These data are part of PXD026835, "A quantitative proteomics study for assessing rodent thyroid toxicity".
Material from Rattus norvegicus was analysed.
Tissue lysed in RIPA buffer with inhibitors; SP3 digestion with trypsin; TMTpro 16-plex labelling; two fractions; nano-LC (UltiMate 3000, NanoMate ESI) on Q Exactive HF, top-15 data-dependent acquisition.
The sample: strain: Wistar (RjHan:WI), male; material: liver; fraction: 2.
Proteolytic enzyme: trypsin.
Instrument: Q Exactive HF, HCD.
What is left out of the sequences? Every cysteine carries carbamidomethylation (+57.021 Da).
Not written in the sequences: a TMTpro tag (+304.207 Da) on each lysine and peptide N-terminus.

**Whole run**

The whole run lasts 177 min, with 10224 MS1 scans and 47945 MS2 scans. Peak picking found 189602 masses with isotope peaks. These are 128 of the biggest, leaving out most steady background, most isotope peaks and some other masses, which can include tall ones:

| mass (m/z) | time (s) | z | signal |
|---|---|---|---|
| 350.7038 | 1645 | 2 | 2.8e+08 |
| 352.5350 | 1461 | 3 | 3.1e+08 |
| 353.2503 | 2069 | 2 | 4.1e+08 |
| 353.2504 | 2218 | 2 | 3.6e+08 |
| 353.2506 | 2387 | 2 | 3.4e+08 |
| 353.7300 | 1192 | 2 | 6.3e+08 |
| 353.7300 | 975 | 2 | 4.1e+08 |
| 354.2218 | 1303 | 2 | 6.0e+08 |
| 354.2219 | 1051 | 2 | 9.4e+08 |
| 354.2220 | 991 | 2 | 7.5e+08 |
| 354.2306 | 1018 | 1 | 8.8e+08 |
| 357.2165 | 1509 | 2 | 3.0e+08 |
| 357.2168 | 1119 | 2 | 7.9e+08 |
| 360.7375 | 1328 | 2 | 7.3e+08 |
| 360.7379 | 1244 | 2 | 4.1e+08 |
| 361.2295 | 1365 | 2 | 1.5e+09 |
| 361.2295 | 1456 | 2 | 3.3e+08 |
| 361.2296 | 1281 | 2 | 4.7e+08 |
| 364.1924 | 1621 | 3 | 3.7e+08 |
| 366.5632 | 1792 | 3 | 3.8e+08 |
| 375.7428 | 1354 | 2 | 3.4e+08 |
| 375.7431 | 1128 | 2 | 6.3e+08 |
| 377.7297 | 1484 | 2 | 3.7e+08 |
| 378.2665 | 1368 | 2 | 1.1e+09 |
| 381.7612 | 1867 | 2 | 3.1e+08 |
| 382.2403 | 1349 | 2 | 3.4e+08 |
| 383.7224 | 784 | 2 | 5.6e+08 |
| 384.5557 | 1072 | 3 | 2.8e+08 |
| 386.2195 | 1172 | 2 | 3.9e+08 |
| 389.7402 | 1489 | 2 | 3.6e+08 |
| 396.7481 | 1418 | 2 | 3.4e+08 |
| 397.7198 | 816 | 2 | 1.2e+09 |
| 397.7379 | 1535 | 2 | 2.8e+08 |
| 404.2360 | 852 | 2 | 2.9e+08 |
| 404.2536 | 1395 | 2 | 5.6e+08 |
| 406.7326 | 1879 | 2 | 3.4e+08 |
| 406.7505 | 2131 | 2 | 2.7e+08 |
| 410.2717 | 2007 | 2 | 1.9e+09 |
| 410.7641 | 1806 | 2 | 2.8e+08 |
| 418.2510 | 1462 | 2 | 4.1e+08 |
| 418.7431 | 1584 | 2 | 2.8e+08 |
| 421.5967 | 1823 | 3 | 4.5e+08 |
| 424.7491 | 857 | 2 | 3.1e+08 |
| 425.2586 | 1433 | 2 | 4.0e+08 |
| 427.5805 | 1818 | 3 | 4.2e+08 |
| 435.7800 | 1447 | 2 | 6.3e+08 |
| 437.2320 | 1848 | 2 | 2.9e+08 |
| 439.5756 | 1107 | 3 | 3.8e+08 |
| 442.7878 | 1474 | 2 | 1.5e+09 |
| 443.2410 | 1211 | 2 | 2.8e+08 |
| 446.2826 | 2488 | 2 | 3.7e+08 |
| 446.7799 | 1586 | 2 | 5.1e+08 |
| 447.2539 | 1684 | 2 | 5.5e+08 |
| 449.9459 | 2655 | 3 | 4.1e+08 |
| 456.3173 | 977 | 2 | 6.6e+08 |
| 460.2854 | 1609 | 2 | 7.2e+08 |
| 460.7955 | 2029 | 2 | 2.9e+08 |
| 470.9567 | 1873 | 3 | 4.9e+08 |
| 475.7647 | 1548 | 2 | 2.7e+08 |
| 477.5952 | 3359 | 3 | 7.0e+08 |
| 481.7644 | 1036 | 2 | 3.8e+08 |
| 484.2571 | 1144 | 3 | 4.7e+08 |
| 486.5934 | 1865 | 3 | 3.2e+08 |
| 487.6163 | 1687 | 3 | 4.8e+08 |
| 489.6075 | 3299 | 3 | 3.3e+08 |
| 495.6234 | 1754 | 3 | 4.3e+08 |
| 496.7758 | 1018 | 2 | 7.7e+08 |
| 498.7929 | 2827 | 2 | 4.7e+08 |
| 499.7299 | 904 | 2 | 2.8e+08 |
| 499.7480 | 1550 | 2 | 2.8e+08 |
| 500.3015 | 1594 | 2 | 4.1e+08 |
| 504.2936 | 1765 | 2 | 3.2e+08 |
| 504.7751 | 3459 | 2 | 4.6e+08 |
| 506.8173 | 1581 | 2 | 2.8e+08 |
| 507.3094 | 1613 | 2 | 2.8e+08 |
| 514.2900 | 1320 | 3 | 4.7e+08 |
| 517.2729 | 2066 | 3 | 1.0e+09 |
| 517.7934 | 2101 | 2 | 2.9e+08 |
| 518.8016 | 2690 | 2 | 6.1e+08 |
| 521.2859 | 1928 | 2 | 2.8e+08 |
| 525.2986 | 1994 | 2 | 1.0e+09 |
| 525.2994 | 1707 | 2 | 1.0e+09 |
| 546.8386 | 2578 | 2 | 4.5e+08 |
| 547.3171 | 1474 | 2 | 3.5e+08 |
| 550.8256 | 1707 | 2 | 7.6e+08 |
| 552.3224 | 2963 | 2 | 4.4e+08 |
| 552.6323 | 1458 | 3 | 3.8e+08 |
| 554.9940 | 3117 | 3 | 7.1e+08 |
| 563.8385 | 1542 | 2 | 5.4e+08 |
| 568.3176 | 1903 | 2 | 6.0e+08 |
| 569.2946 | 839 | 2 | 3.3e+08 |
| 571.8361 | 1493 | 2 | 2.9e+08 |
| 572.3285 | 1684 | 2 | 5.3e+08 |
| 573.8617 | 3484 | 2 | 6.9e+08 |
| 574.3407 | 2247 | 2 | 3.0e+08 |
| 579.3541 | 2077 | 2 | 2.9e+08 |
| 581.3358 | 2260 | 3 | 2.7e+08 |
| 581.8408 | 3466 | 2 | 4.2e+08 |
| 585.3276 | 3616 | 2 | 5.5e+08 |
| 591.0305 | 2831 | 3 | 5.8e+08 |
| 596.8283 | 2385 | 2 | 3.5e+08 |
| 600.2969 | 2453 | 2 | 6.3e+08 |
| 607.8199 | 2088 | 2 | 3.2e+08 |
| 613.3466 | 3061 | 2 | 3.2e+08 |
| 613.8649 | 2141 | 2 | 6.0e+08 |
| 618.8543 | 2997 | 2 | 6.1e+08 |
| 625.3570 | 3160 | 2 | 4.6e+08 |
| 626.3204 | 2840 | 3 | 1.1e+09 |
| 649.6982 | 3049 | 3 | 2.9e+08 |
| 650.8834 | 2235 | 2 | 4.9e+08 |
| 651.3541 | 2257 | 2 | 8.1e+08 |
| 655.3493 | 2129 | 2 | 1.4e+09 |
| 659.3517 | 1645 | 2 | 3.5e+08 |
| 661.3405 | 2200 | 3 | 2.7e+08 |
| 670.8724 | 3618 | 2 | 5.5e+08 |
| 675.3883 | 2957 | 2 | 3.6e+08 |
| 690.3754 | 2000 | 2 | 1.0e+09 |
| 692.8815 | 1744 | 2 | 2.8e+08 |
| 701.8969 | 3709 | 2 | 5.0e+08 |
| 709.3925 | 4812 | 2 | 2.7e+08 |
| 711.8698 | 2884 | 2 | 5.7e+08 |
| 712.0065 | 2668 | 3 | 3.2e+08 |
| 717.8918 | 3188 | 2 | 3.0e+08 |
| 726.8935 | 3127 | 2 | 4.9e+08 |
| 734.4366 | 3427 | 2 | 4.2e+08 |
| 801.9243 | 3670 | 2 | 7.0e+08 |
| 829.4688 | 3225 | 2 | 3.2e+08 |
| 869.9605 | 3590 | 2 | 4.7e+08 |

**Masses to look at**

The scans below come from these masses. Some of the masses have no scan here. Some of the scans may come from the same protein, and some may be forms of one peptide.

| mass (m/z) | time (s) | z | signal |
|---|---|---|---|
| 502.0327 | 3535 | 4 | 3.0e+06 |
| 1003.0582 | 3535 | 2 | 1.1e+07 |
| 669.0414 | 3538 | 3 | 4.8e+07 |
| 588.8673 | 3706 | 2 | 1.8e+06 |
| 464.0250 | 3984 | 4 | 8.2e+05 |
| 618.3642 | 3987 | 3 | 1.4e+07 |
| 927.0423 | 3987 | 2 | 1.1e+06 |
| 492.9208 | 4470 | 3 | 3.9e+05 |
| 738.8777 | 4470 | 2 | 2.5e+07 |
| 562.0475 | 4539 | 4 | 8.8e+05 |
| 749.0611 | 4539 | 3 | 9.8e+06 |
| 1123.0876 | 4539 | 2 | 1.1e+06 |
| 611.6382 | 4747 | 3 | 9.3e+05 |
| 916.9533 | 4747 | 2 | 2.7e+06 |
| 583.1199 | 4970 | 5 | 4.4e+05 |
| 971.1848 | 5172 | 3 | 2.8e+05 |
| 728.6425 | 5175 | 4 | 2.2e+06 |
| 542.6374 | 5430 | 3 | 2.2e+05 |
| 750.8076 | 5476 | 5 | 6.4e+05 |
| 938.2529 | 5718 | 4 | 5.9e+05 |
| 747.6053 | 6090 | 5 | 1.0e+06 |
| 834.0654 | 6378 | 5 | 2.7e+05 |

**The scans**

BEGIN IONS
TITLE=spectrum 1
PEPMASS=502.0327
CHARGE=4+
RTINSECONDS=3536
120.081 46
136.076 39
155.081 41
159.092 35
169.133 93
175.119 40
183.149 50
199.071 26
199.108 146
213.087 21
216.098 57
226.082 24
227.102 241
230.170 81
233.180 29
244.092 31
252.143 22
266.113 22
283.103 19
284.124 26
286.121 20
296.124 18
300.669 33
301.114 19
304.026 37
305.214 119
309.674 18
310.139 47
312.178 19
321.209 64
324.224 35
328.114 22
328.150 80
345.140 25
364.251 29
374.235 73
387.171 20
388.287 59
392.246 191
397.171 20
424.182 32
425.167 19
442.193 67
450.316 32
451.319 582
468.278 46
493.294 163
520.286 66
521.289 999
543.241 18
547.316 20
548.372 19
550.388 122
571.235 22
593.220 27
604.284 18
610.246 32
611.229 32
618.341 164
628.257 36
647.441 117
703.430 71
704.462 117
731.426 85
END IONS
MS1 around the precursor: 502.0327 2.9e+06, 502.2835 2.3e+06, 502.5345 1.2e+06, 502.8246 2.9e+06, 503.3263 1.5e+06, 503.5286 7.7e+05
ID: SEPIPETNEGPVK (almost certain)
From: Protein disulfide-isomerase A3 (Pdia3, P11598)
Fragment annotation: 155.08 is GP internal, 199.11 is EP-CO internal, 216.10 is TN internal, 226.08 is NE-H2O internal, 227.10 is EP internal, 244.09 is NE internal, 266.11 is EGP-H2O internal, 283.10 is NEG-H2O internal, 284.12 is EGP internal, 301.11 is NEG internal, 305.21 is intact tag, 310.14 is PET-H2O internal, 324.22 is y3^2, 328.15 is PET internal, 345.14 is ETN internal, 364.25 is a1, 392.25 is b1, 442.19 is PETN internal, 451.32 is y1, 493.29 is a2, 521.29 is b2, 550.39 is y2, 571.24 is PETNE internal, 618.34 is b3, 628.26 is PETNEG internal, 647.44 is y3, 703.43 is a4, 704.46 is y4, 731.43 is b4

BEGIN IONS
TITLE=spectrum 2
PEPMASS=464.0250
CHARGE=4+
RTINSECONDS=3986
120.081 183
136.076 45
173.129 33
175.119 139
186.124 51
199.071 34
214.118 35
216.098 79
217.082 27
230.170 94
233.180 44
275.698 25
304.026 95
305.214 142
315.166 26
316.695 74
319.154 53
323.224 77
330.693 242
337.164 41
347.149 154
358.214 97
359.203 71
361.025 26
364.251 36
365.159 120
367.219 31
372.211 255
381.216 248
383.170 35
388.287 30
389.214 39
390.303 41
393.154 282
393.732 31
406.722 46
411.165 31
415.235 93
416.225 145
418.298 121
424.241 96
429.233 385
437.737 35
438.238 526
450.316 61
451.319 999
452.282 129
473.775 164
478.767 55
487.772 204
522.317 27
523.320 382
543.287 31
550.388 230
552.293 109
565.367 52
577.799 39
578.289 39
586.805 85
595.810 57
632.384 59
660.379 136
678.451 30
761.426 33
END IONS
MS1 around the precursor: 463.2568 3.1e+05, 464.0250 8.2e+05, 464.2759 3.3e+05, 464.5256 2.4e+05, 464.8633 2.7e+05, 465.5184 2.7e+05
ID: FAHTNVESLVK (almost certain)
From: Protein disulfide-isomerase A3 (Pdia3, P11598)
Fragment annotation: 120.08 is imm F, 186.12 is NV-CO internal, 199.07 is ES-H2O internal, 214.12 is NV internal, 216.10 is TN internal, 217.08 is ES internal, 275.70 is y2^2, 305.21 is intact tag, 315.17 is TNV internal, 330.69 is b3^2, 372.21 is b4-H2O^2, 381.22 is b4^2, 429.23 is b5-H2O^2, 438.24 is b5^2, 451.32 is y1, 452.28 is b1, 478.77 is b6-H2O^2, 487.77 is b6^2, 523.32 is b2, 543.29 is b7-H2O^2, 550.39 is y2, 552.29 is b7^2, 586.81 is b8-H2O^2, 595.81 is b8^2, 632.38 is a3, 660.38 is b3, 761.43 is b4

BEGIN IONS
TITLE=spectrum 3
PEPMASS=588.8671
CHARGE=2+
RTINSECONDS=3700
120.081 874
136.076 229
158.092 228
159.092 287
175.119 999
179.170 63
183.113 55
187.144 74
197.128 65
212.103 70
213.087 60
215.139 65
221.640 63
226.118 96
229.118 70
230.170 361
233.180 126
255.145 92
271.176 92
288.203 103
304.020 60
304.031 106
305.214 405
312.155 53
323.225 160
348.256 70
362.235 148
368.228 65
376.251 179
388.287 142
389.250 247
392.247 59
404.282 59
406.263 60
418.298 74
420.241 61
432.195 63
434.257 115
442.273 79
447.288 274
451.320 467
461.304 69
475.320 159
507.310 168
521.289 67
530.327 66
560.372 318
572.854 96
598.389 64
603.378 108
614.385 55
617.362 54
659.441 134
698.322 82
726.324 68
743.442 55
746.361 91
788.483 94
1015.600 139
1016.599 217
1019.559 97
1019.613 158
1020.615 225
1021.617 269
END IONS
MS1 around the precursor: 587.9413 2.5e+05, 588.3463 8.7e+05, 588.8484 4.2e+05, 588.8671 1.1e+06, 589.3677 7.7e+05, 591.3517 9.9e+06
ID: AAIVETLR (almost certain)
From: Alkylglycerol monooxygenase (Agmo, A0JPQ8)
Fragment annotation: 158.09 is y1-NH3, 175.12 is y1, 271.18 is y2-NH3, 288.20 is y2, 305.21 is intact tag, 348.26 is a1, 376.25 is b1, 389.25 is y3, 447.29 is b2, 560.37 is b3, 617.36 is y5, 659.44 is b4, 788.48 is b5

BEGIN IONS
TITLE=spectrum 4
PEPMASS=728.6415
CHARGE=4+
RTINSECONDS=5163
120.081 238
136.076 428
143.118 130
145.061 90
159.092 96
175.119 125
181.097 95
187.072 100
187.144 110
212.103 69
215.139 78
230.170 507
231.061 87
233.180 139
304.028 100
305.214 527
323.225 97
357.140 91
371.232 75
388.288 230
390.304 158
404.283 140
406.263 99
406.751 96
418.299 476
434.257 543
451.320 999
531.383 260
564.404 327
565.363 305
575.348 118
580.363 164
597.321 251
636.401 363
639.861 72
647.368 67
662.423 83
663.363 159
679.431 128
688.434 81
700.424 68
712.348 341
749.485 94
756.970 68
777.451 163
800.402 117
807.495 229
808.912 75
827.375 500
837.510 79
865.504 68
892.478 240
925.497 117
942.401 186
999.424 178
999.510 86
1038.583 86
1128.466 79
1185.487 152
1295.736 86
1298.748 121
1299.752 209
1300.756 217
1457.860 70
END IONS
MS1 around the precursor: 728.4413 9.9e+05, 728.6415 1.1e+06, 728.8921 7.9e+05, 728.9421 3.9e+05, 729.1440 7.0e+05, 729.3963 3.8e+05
ID: EYDDN(+0.98)GEGITIFRPLHLANK (almost certain)
From: Protein disulfide-isomerase A3 (Pdia3, P11598)
Fragment annotation: 120.08 is imm F, 136.08 is imm Y, 187.07 is GE internal, 187.14 is IT-CO internal, 215.14 is IT internal, 231.06 is DD internal, 305.21 is intact tag, 406.26 is a1, 434.26 is b1, 451.32 is y1, 565.36 is y2, 597.32 is b2, 636.40 is y3, 700.42 is y9^2, 712.35 is b3, 749.49 is y4, 756.97 is y10^2, 807.50 is y11^2, 827.38 is b4, 942.40 is b5, 999.42 is b6, 1128.47 is b7, 1185.49 is b8

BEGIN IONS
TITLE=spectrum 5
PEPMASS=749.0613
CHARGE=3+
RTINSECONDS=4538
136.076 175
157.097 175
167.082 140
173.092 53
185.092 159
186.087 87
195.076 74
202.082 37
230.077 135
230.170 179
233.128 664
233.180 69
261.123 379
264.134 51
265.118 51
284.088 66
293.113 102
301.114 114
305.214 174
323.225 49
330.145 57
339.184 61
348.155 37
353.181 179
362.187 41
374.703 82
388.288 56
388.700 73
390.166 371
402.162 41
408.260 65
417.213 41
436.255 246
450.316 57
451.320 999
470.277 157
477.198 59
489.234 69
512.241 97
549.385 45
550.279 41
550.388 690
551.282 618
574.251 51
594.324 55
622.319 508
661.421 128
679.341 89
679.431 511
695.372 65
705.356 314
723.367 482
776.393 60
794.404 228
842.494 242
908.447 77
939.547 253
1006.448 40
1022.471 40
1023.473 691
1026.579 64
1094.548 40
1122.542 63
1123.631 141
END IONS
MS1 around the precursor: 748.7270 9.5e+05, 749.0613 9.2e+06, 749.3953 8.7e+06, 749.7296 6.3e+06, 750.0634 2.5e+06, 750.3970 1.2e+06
ID: MDATANDVPSPYEVK (almost certain)
From: Protein disulfide-isomerase A3 (Pdia3, P11598)
Fragment annotation: 136.08 is imm Y, 157.10 is PS-CO internal, 167.08 is PS-H2O internal, 173.09 is AT internal, 185.09 is PS internal, 186.09 is AN internal, 202.08 is ND-CO internal, 230.08 is ND internal, 233.13 is PY-CO internal, 261.12 is PY internal, 265.12 is YE-CO internal, 293.11 is YE internal, 301.11 is AND internal, 305.21 is intact tag, 330.15 is SPY-H2O internal, 348.16 is SPY internal, 390.17 is PYE internal, 402.16 is TAND internal, 408.26 is a1, 436.26 is b1, 451.32 is y1, 470.28 is y5^2, 477.20 is SPYE internal, 489.23 is PYEV internal, 550.39 is y2, 551.28 is b2, 574.25 is PSPYE internal, 594.32 is a3, 622.32 is b3, 661.42 is y3-H2O, 679.43 is y3, 695.37 is a4, 705.36 is b4-H2O, 723.37 is b4, 776.39 is b5-H2O, 794.40 is b5, 842.49 is y4, 908.45 is b6, 939.55 is y5, 1006.45 is b7-NH3, 1023.47 is b7, 1026.58 is y6, 1094.55 is a8, 1122.54 is b8, 1123.63 is y7

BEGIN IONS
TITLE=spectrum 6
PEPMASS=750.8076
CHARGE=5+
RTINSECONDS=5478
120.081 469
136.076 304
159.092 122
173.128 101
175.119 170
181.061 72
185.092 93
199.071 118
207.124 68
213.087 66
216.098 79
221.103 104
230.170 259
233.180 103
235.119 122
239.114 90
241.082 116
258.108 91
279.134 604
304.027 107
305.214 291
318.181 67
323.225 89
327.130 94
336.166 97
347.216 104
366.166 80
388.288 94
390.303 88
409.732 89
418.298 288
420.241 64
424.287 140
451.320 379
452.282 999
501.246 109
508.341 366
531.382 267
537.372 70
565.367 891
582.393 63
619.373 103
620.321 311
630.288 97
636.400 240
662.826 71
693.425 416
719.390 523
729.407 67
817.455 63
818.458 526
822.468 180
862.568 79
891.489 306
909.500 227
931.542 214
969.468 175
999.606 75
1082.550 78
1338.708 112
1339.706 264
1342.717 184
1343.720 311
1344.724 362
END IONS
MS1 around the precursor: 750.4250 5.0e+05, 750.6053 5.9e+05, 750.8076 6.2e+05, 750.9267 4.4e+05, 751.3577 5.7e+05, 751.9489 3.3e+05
ID: FIQESIFGLCPHM(+15.99)TEDNKDLIQGK via the M+1 peak (highly likely)
From: Protein disulfide-isomerase A3 (Pdia3, P11598)
Fragment annotation: 120.08 is imm F, 305.21 is intact tag, 318.18 is IFG internal, 424.29 is a1, 451.32 is y1, 452.28 is b1, 508.34 is y2, 537.37 is a2, 565.37 is b2, 619.37 is y3-NH3, 636.40 is y3, 693.43 is b3, 822.47 is b4, 862.57 is y5, 891.49 is b5-H2O, 909.50 is b5

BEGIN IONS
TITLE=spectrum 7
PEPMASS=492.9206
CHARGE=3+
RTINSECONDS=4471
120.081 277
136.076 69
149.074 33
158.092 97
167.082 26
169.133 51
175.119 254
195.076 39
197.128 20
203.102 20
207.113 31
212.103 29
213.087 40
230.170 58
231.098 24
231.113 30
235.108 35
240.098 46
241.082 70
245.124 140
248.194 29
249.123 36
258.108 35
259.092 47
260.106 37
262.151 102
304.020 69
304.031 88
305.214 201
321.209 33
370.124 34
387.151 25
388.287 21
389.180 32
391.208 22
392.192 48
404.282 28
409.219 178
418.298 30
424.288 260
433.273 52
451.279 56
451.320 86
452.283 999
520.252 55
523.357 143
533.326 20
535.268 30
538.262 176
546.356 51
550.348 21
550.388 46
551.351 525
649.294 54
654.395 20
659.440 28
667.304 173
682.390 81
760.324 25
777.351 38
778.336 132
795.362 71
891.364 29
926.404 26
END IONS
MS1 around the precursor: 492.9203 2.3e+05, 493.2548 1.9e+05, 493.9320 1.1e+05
ID: FVMQEEFSR (almost certain)
From: Protein disulfide-isomerase A3 (Pdia3, P11598)
Fragment annotation: 120.08 is imm F, 158.09 is y1-NH3, 175.12 is y1, 207.11 is FS-CO internal, 231.10 is EE-CO internal, 235.11 is FS internal, 240.10 is QE-H2O internal, 241.08 is EE-H2O internal, 245.12 is y2-NH3, 258.11 is QE internal, 259.09 is EE internal, 260.11 is MQ internal, 262.15 is y2, 305.21 is intact tag, 387.15 is QEE internal, 389.18 is y6-H2O^2, 391.21 is y3-H2O, 392.19 is y3-NH3, 409.22 is y3, 424.29 is a1, 452.28 is b1, 520.25 is y4-H2O, 523.36 is a2, 538.26 is y4, 551.35 is b2, 649.29 is y5-H2O, 654.40 is a3, 667.30 is y5, 682.39 is b3, 777.35 is y6-H2O, 778.34 is y6-NH3, 795.36 is y6, 926.40 is y7

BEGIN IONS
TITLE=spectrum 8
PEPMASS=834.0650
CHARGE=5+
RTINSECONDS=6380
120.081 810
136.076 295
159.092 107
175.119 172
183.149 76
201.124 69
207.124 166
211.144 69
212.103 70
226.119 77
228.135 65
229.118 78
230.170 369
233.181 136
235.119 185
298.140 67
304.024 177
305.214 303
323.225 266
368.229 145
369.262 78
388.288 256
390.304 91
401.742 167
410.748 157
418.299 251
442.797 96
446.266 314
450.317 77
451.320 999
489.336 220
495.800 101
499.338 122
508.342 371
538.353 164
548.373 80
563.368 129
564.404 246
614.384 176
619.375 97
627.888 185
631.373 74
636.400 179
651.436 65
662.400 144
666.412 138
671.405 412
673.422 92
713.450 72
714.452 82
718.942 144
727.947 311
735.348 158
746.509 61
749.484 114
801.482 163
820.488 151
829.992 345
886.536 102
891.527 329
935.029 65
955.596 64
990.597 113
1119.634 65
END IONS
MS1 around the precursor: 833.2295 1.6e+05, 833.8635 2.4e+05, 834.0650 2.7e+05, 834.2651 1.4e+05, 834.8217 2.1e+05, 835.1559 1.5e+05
ID: KFIQESIFGLCPHMTEDNKDLIQGK via the M+1 peak (almost certain)
From: Protein disulfide-isomerase A3 (Pdia3, P11598)
Fragment annotation: 120.08 is imm F, 201.12 is SI internal, 207.12 is PH-CO internal, 229.12 is DL internal, 235.12 is PH internal, 305.21 is intact tag, 369.26 is b1^2, 442.80 is b2^2, 451.32 is y1, 499.34 is b3^2, 508.34 is y2, 563.37 is b4^2, 619.38 is y3-NH3, 627.89 is b5^2, 636.40 is y3, 662.40 is b6-H2O^2, 671.41 is b6^2, 718.94 is b7-H2O^2, 727.95 is b7^2, 749.48 is y4, 801.48 is b8^2, 829.99 is b9^2, 886.54 is b10^2, 935.03 is y11^2

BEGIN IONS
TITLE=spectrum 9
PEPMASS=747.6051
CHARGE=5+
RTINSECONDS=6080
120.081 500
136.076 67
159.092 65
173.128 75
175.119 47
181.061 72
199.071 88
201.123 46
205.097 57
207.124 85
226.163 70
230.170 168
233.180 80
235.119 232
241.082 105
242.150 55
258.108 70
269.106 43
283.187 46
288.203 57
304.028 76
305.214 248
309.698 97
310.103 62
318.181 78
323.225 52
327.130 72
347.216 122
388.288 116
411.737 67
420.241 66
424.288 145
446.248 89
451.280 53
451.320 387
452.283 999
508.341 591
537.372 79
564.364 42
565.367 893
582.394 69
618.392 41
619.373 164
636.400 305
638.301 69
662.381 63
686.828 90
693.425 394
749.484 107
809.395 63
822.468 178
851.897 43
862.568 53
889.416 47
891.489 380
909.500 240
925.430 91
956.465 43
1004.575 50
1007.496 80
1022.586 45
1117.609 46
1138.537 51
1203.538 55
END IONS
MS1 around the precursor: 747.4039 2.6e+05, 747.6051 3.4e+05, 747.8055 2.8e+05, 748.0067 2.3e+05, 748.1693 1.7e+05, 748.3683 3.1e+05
ID: FIQESIFGLCPHMTEDNKDLIQGK via the M+1 peak (almost certain)
From: Protein disulfide-isomerase A3 (Pdia3, P11598)
Fragment annotation: 120.08 is imm F, 173.13 is SI-CO internal, 201.12 is SI internal, 205.10 is FG internal, 207.12 is PH-CO internal, 226.16 is y1^2, 235.12 is PH internal, 242.15 is IQ internal, 258.11 is QE internal, 269.11 is HM internal, 305.21 is intact tag, 318.18 is IFG internal, 424.29 is a1, 451.32 is y1, 452.28 is b1, 508.34 is y2, 537.37 is a2, 565.37 is b2, 618.39 is y3-H2O, 619.37 is y3-NH3, 636.40 is y3, 662.38 is DNK internal, 693.43 is b3, 749.48 is y4, 822.47 is b4, 862.57 is y5, 891.49 is b5-H2O, 909.50 is b5, 1004.58 is b6-H2O, 1022.59 is b6, 1117.61 is y14^2

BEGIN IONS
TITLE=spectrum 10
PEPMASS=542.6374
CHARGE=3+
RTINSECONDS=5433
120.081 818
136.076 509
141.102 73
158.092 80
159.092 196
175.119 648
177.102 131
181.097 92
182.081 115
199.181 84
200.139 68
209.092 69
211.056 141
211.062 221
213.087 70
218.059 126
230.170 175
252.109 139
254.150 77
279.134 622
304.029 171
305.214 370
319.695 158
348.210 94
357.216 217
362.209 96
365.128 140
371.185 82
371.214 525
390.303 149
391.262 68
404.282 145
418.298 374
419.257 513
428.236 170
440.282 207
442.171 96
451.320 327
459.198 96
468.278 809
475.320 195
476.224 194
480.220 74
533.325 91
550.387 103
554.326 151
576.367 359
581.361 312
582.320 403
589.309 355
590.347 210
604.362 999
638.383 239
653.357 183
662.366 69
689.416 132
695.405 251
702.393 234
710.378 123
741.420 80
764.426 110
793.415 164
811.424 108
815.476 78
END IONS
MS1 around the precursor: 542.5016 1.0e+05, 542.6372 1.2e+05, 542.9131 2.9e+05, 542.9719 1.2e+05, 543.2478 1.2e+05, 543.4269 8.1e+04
ID: NYAGTLIIWDR (almost certain)
From: Alkylglycerol monooxygenase (Agmo, A0JPQ8)
Fragment annotation: 136.08 is imm Y, 158.09 is y1-NH3, 159.09 is imm W, 175.12 is y1, 305.21 is intact tag, 391.26 is a1, 419.26 is b1, 459.20 is y3-NH3, 476.22 is y3, 554.33 is a2, 582.32 is b2, 589.31 is y4, 653.36 is b3, 702.39 is y5, 710.38 is b4, 793.42 is b5-H2O, 811.42 is b5, 815.48 is y6

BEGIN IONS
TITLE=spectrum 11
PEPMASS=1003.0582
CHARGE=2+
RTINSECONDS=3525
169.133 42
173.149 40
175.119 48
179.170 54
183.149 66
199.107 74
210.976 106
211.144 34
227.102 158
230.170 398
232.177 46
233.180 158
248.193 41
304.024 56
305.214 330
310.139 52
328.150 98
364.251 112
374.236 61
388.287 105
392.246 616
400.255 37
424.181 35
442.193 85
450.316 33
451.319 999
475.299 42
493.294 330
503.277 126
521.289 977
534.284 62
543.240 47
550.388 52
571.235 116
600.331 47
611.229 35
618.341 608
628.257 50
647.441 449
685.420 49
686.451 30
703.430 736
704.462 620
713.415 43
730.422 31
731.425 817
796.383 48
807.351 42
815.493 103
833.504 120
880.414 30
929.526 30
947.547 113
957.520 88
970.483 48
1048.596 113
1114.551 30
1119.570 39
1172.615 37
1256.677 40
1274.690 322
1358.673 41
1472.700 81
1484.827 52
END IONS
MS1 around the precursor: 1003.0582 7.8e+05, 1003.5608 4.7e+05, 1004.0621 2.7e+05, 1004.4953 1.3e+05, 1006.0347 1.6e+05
Same neutral mass as scan 1, at another charge and at about the same time. Recurring here: that scan's b1, b2, b3, b4, y1, y2, y3 and y4.
ID: SEPIPETNEGPVK (almost certain)
From: Protein disulfide-isomerase A3 (Pdia3, P11598)
Fragment annotation: 183.15 is PI-CO internal, 199.11 is EP-CO internal, 211.14 is PI internal, 227.10 is EP internal, 305.21 is intact tag, 310.14 is PET-H2O internal, 328.15 is PET internal, 364.25 is a1, 392.25 is b1, 442.19 is PETN internal, 451.32 is y1, 493.29 is a2, 503.28 is b2-H2O, 521.29 is b2, 550.39 is y2, 571.24 is PETNE internal, 600.33 is b3-H2O, 618.34 is b3, 628.26 is PETNEG internal, 647.44 is y3, 686.45 is y4-H2O, 703.43 is a4, 704.46 is y4, 713.42 is b4-H2O, 731.43 is b4, 815.49 is y5-H2O, 833.50 is y5, 929.53 is a6, 947.55 is y6, 957.52 is b6, 1048.60 is y7, 1172.62 is b8, 1256.68 is y9-H2O, 1274.69 is y9, 1358.67 is b10, 1484.83 is y11

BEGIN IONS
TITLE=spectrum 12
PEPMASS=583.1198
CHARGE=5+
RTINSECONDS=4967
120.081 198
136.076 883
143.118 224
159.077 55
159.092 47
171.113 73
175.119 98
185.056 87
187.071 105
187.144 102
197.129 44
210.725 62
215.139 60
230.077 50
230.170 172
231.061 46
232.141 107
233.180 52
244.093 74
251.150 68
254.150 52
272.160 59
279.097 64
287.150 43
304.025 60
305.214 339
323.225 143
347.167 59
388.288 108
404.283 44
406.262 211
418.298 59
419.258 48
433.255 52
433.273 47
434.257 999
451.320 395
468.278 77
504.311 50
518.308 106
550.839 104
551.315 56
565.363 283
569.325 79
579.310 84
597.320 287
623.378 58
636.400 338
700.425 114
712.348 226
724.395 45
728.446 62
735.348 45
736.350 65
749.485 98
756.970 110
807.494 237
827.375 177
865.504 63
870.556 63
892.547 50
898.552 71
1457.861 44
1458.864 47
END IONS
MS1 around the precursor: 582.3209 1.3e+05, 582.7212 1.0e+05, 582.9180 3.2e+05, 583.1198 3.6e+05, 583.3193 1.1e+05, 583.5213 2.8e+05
ID: EYDDNGEGITIFRPLHLANK via the M+1 peak (almost certain)
From: Protein disulfide-isomerase A3 (Pdia3, P11598)
Fragment annotation: 120.08 is imm F, 136.08 is imm Y, 143.12 is GI-CO internal, 159.08 is GE-CO internal, 171.11 is GI internal, 187.07 is GE internal, 187.14 is IT-CO internal, 197.13 is IT-H2O internal, 215.14 is IT internal, 230.08 is DN internal, 231.06 is DD internal, 244.09 is GEG internal, 251.15 is LH internal, 254.15 is GIT-H2O internal, 272.16 is GIT internal, 279.10 is YD internal, 305.21 is intact tag, 406.26 is a1, 434.26 is b1, 451.32 is y1, 518.31 is TIFR internal, 565.36 is y2, 569.33 is a2, 579.31 is parent-H2O^5, 597.32 is b2, 636.40 is y3, 700.43 is y9^2, 712.35 is b3, 749.49 is y4, 756.97 is y10^2, 807.49 is y11^2, 827.38 is b4, 892.55 is y13^2

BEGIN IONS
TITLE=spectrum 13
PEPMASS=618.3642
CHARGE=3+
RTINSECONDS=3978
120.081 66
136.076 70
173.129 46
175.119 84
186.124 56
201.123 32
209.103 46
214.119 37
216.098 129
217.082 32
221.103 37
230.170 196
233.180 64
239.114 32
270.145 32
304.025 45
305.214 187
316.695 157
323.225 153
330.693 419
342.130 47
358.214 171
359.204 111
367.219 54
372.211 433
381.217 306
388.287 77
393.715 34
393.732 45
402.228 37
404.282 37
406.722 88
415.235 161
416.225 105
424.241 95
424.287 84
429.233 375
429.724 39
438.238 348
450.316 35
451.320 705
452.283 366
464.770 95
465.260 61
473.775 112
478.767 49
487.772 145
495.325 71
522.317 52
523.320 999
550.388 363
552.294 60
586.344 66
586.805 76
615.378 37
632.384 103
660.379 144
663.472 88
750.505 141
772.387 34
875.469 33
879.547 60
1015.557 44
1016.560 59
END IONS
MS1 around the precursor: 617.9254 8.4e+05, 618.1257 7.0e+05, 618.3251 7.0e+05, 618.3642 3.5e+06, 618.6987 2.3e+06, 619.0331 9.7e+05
The same neutral mass as scan 2, at another charge and at about the same time. The peaks in common include scan 2's b3, b3^2, b4^2, b5^2, b6^2, b7^2, y1 and y2.
ID: FAHTNVESLVK (almost certain)
From: Protein disulfide-isomerase A3 (Pdia3, P11598)
Fragment annotation: 120.08 is imm F, 173.13 is SL-CO internal, 186.12 is NV-CO internal, 201.12 is SL internal, 209.10 is AH internal, 214.12 is NV internal, 216.10 is TN internal, 217.08 is ES internal, 221.10 is HT-H2O internal, 239.11 is HT internal, 305.21 is intact tag, 330.69 is b3^2, 372.21 is b4-H2O^2, 381.22 is b4^2, 424.29 is a1, 429.23 is b5-H2O^2, 429.72 is b5-NH3^2, 438.24 is b5^2, 451.32 is y1, 452.28 is b1, 478.77 is b6-H2O^2, 487.77 is b6^2, 495.33 is a2, 523.32 is b2, 550.39 is y2, 552.29 is b7^2, 586.81 is b8-H2O^2, 632.38 is a3, 660.38 is b3, 663.47 is y3, 750.51 is y4, 875.47 is b5, 879.55 is y5

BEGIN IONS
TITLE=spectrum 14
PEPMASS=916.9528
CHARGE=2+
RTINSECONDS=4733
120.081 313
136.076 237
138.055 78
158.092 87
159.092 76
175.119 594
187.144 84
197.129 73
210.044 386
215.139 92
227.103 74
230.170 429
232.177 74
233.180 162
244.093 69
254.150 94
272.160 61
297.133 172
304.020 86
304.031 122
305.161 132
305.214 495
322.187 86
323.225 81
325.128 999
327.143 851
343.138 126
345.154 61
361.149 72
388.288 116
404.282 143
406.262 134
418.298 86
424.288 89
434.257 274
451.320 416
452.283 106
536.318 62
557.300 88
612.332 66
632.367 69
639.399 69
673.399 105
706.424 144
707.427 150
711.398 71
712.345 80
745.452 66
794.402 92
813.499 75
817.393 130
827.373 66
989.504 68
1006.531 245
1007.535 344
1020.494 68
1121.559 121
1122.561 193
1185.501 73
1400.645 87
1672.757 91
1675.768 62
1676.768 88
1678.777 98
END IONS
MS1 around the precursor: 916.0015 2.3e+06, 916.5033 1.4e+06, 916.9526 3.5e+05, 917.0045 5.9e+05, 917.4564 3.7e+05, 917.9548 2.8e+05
Against scan 4, this peptide measures about 1078.65 Da lighter. The peaks in common include that scan's b1, b3 and b4.
ID: EYDDNGEGITIFR (almost certain)
From: Protein disulfide-isomerase A3 (Pdia3, P11598)
Fragment annotation: 120.08 is imm F, 136.08 is imm Y, 158.09 is y1-NH3, 175.12 is y1, 244.09 is GEG internal, 254.15 is GIT-H2O internal, 272.16 is GIT internal, 305.16 is y2-NH3, 305.21 is intact tag, 322.19 is y2, 406.26 is a1, 434.26 is b1, 536.32 is y4, 706.42 is y6, 712.35 is b3, 827.37 is b4, 989.50 is y9-NH3, 1006.53 is y9, 1121.56 is y10

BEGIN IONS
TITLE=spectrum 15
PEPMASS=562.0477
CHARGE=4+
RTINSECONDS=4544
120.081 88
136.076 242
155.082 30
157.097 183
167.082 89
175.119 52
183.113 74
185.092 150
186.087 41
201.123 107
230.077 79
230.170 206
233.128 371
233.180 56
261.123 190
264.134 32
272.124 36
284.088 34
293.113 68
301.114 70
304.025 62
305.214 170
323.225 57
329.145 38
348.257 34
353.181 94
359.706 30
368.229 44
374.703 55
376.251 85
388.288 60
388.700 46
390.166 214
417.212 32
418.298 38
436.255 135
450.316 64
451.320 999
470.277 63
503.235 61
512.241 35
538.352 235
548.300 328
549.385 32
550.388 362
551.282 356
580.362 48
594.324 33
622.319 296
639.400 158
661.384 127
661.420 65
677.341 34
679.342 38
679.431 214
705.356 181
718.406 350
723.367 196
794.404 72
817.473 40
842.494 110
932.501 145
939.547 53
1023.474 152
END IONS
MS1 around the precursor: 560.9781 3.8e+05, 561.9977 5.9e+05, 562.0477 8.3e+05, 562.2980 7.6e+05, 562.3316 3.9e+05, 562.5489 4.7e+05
Same neutral mass as scan 5, in a different charge state and at about the same time. Shared peaks include scan 5's b5, b7, y1, y2, y3, y4, y5 and y5^2.
ID: MDATANDVPSPYEVK (almost certain)
From: Protein disulfide-isomerase A3 (Pdia3, P11598)
Fragment annotation: 136.08 is imm Y, 157.10 is PS-CO internal, 167.08 is PS-H2O internal, 185.09 is PS internal, 186.09 is AN internal, 230.08 is ND internal, 233.13 is PY-CO internal, 261.12 is PY internal, 293.11 is YE internal, 301.11 is AND internal, 305.21 is intact tag, 329.15 is NDV internal, 390.17 is PYE internal, 436.26 is b1, 451.32 is y1, 470.28 is y5^2, 550.39 is y2, 551.28 is b2, 594.32 is a3, 622.32 is b3, 661.42 is y3-H2O, 679.43 is y3, 705.36 is b4-H2O, 723.37 is b4, 794.40 is b5, 842.49 is y4, 939.55 is y5, 1023.47 is b7
Probably co-isolated: AGDLGVDLTSK, charge 3, m/z 562.00; its peaks: 538.35 is y2, 548.30 is b3, 639.40 is y3, 661.38 is b4, 718.41 is b5, 817.47 is b6, 932.50 is b7

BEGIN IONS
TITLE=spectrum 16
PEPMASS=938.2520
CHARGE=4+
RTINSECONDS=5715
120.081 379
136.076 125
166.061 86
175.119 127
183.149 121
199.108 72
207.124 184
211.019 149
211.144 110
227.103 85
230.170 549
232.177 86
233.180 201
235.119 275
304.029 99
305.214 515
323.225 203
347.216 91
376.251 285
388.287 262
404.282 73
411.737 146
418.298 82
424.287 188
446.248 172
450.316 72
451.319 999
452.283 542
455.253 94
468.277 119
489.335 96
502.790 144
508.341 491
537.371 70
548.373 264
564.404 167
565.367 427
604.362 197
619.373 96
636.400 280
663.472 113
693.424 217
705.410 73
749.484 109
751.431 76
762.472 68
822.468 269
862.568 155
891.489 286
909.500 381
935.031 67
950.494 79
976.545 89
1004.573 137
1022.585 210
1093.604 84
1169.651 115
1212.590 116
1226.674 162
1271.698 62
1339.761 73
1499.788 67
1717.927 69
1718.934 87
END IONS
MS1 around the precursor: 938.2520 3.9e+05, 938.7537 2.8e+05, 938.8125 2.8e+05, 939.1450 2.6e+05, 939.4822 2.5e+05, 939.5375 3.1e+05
ID: FIQESIFGLCPHM(+15.99)TEDNKDLIQGK via the M+1 peak (almost certain)
From: Protein disulfide-isomerase A3 (Pdia3, P11598)
Fragment annotation: 120.08 is imm F, 207.12 is PH-CO internal, 235.12 is PH internal, 305.21 is intact tag, 424.29 is a1, 451.32 is y1, 452.28 is b1, 508.34 is y2, 537.37 is a2, 565.37 is b2, 619.37 is y3-NH3, 636.40 is y3, 693.42 is b3, 749.48 is y4, 762.47 is y8^2, 822.47 is b4, 862.57 is y5, 891.49 is b5-H2O, 909.50 is b5, 935.03 is y11^2, 1004.57 is b6-H2O, 1022.59 is b6, 1169.65 is b7, 1226.67 is b8, 1339.76 is b9, 1499.79 is b10

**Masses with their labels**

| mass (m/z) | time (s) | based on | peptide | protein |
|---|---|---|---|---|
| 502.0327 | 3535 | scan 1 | SEPIPETNEGPVK | Pdia3 |
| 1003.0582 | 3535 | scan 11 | SEPIPETNEGPVK | Pdia3 |
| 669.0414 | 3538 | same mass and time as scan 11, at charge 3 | SEPIPETNEGPVK | Pdia3 |
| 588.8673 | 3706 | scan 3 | AAIVETLR | Agmo |
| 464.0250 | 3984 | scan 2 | FAHTNVESLVK | Pdia3 |
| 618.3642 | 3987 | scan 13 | FAHTNVESLVK | Pdia3 |
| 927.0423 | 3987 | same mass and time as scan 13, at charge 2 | FAHTNVESLVK | Pdia3 |
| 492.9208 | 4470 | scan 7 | FVMQEEFSR | Pdia3 |
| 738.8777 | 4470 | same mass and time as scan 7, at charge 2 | FVMQEEFSR | Pdia3 |
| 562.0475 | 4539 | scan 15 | MDATANDVPSPYEVK | Pdia3 |
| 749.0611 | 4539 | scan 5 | MDATANDVPSPYEVK | Pdia3 |
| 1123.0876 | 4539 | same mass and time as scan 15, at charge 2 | MDATANDVPSPYEVK | Pdia3 |
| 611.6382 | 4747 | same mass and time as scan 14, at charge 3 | EYDDNGEGITIFR | Pdia3 |
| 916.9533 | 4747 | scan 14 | EYDDNGEGITIFR | Pdia3 |
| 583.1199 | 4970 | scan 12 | EYDDNGEGITIFRPLHLANK via the M+1 peak | Pdia3 |
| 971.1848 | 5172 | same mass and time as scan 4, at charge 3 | EYDDN(+0.98)GEGITIFRPLHLANK | Pdia3 |
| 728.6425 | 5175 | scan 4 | EYDDN(+0.98)GEGITIFRPLHLANK | Pdia3 |
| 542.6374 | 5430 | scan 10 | NYAGTLIIWDR | Agmo |
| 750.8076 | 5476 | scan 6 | FIQESIFGLCPHM(+15.99)TEDNKDLIQGK via the M+1 peak | Pdia3 |
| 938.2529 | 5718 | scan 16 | FIQESIFGLCPHM(+15.99)TEDNKDLIQGK via the M+1 peak | Pdia3 |
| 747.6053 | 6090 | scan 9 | FIQESIFGLCPHMTEDNKDLIQGK via the M+1 peak | Pdia3 |
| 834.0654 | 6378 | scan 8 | KFIQESIFGLCPHMTEDNKDLIQGK via the M+1 peak | Pdia3 |

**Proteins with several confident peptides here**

- Scans 1, 2, 4, 5, 6, 7, 8, 9, 11, 12, 13, 14, 15 and 16: 8 peptides of Protein disulfide-isomerase A3 (Pdia3, P11598). These scans cover residues 184-214, 234-258, 336-344, 367-379 and 434-448 of its 505 residues.
- Scans 3 and 10: 2 peptides of Alkylglycerol monooxygenase (Agmo, A0JPQ8). These scans cover residues 235-245 and 389-396 of its 447 residues.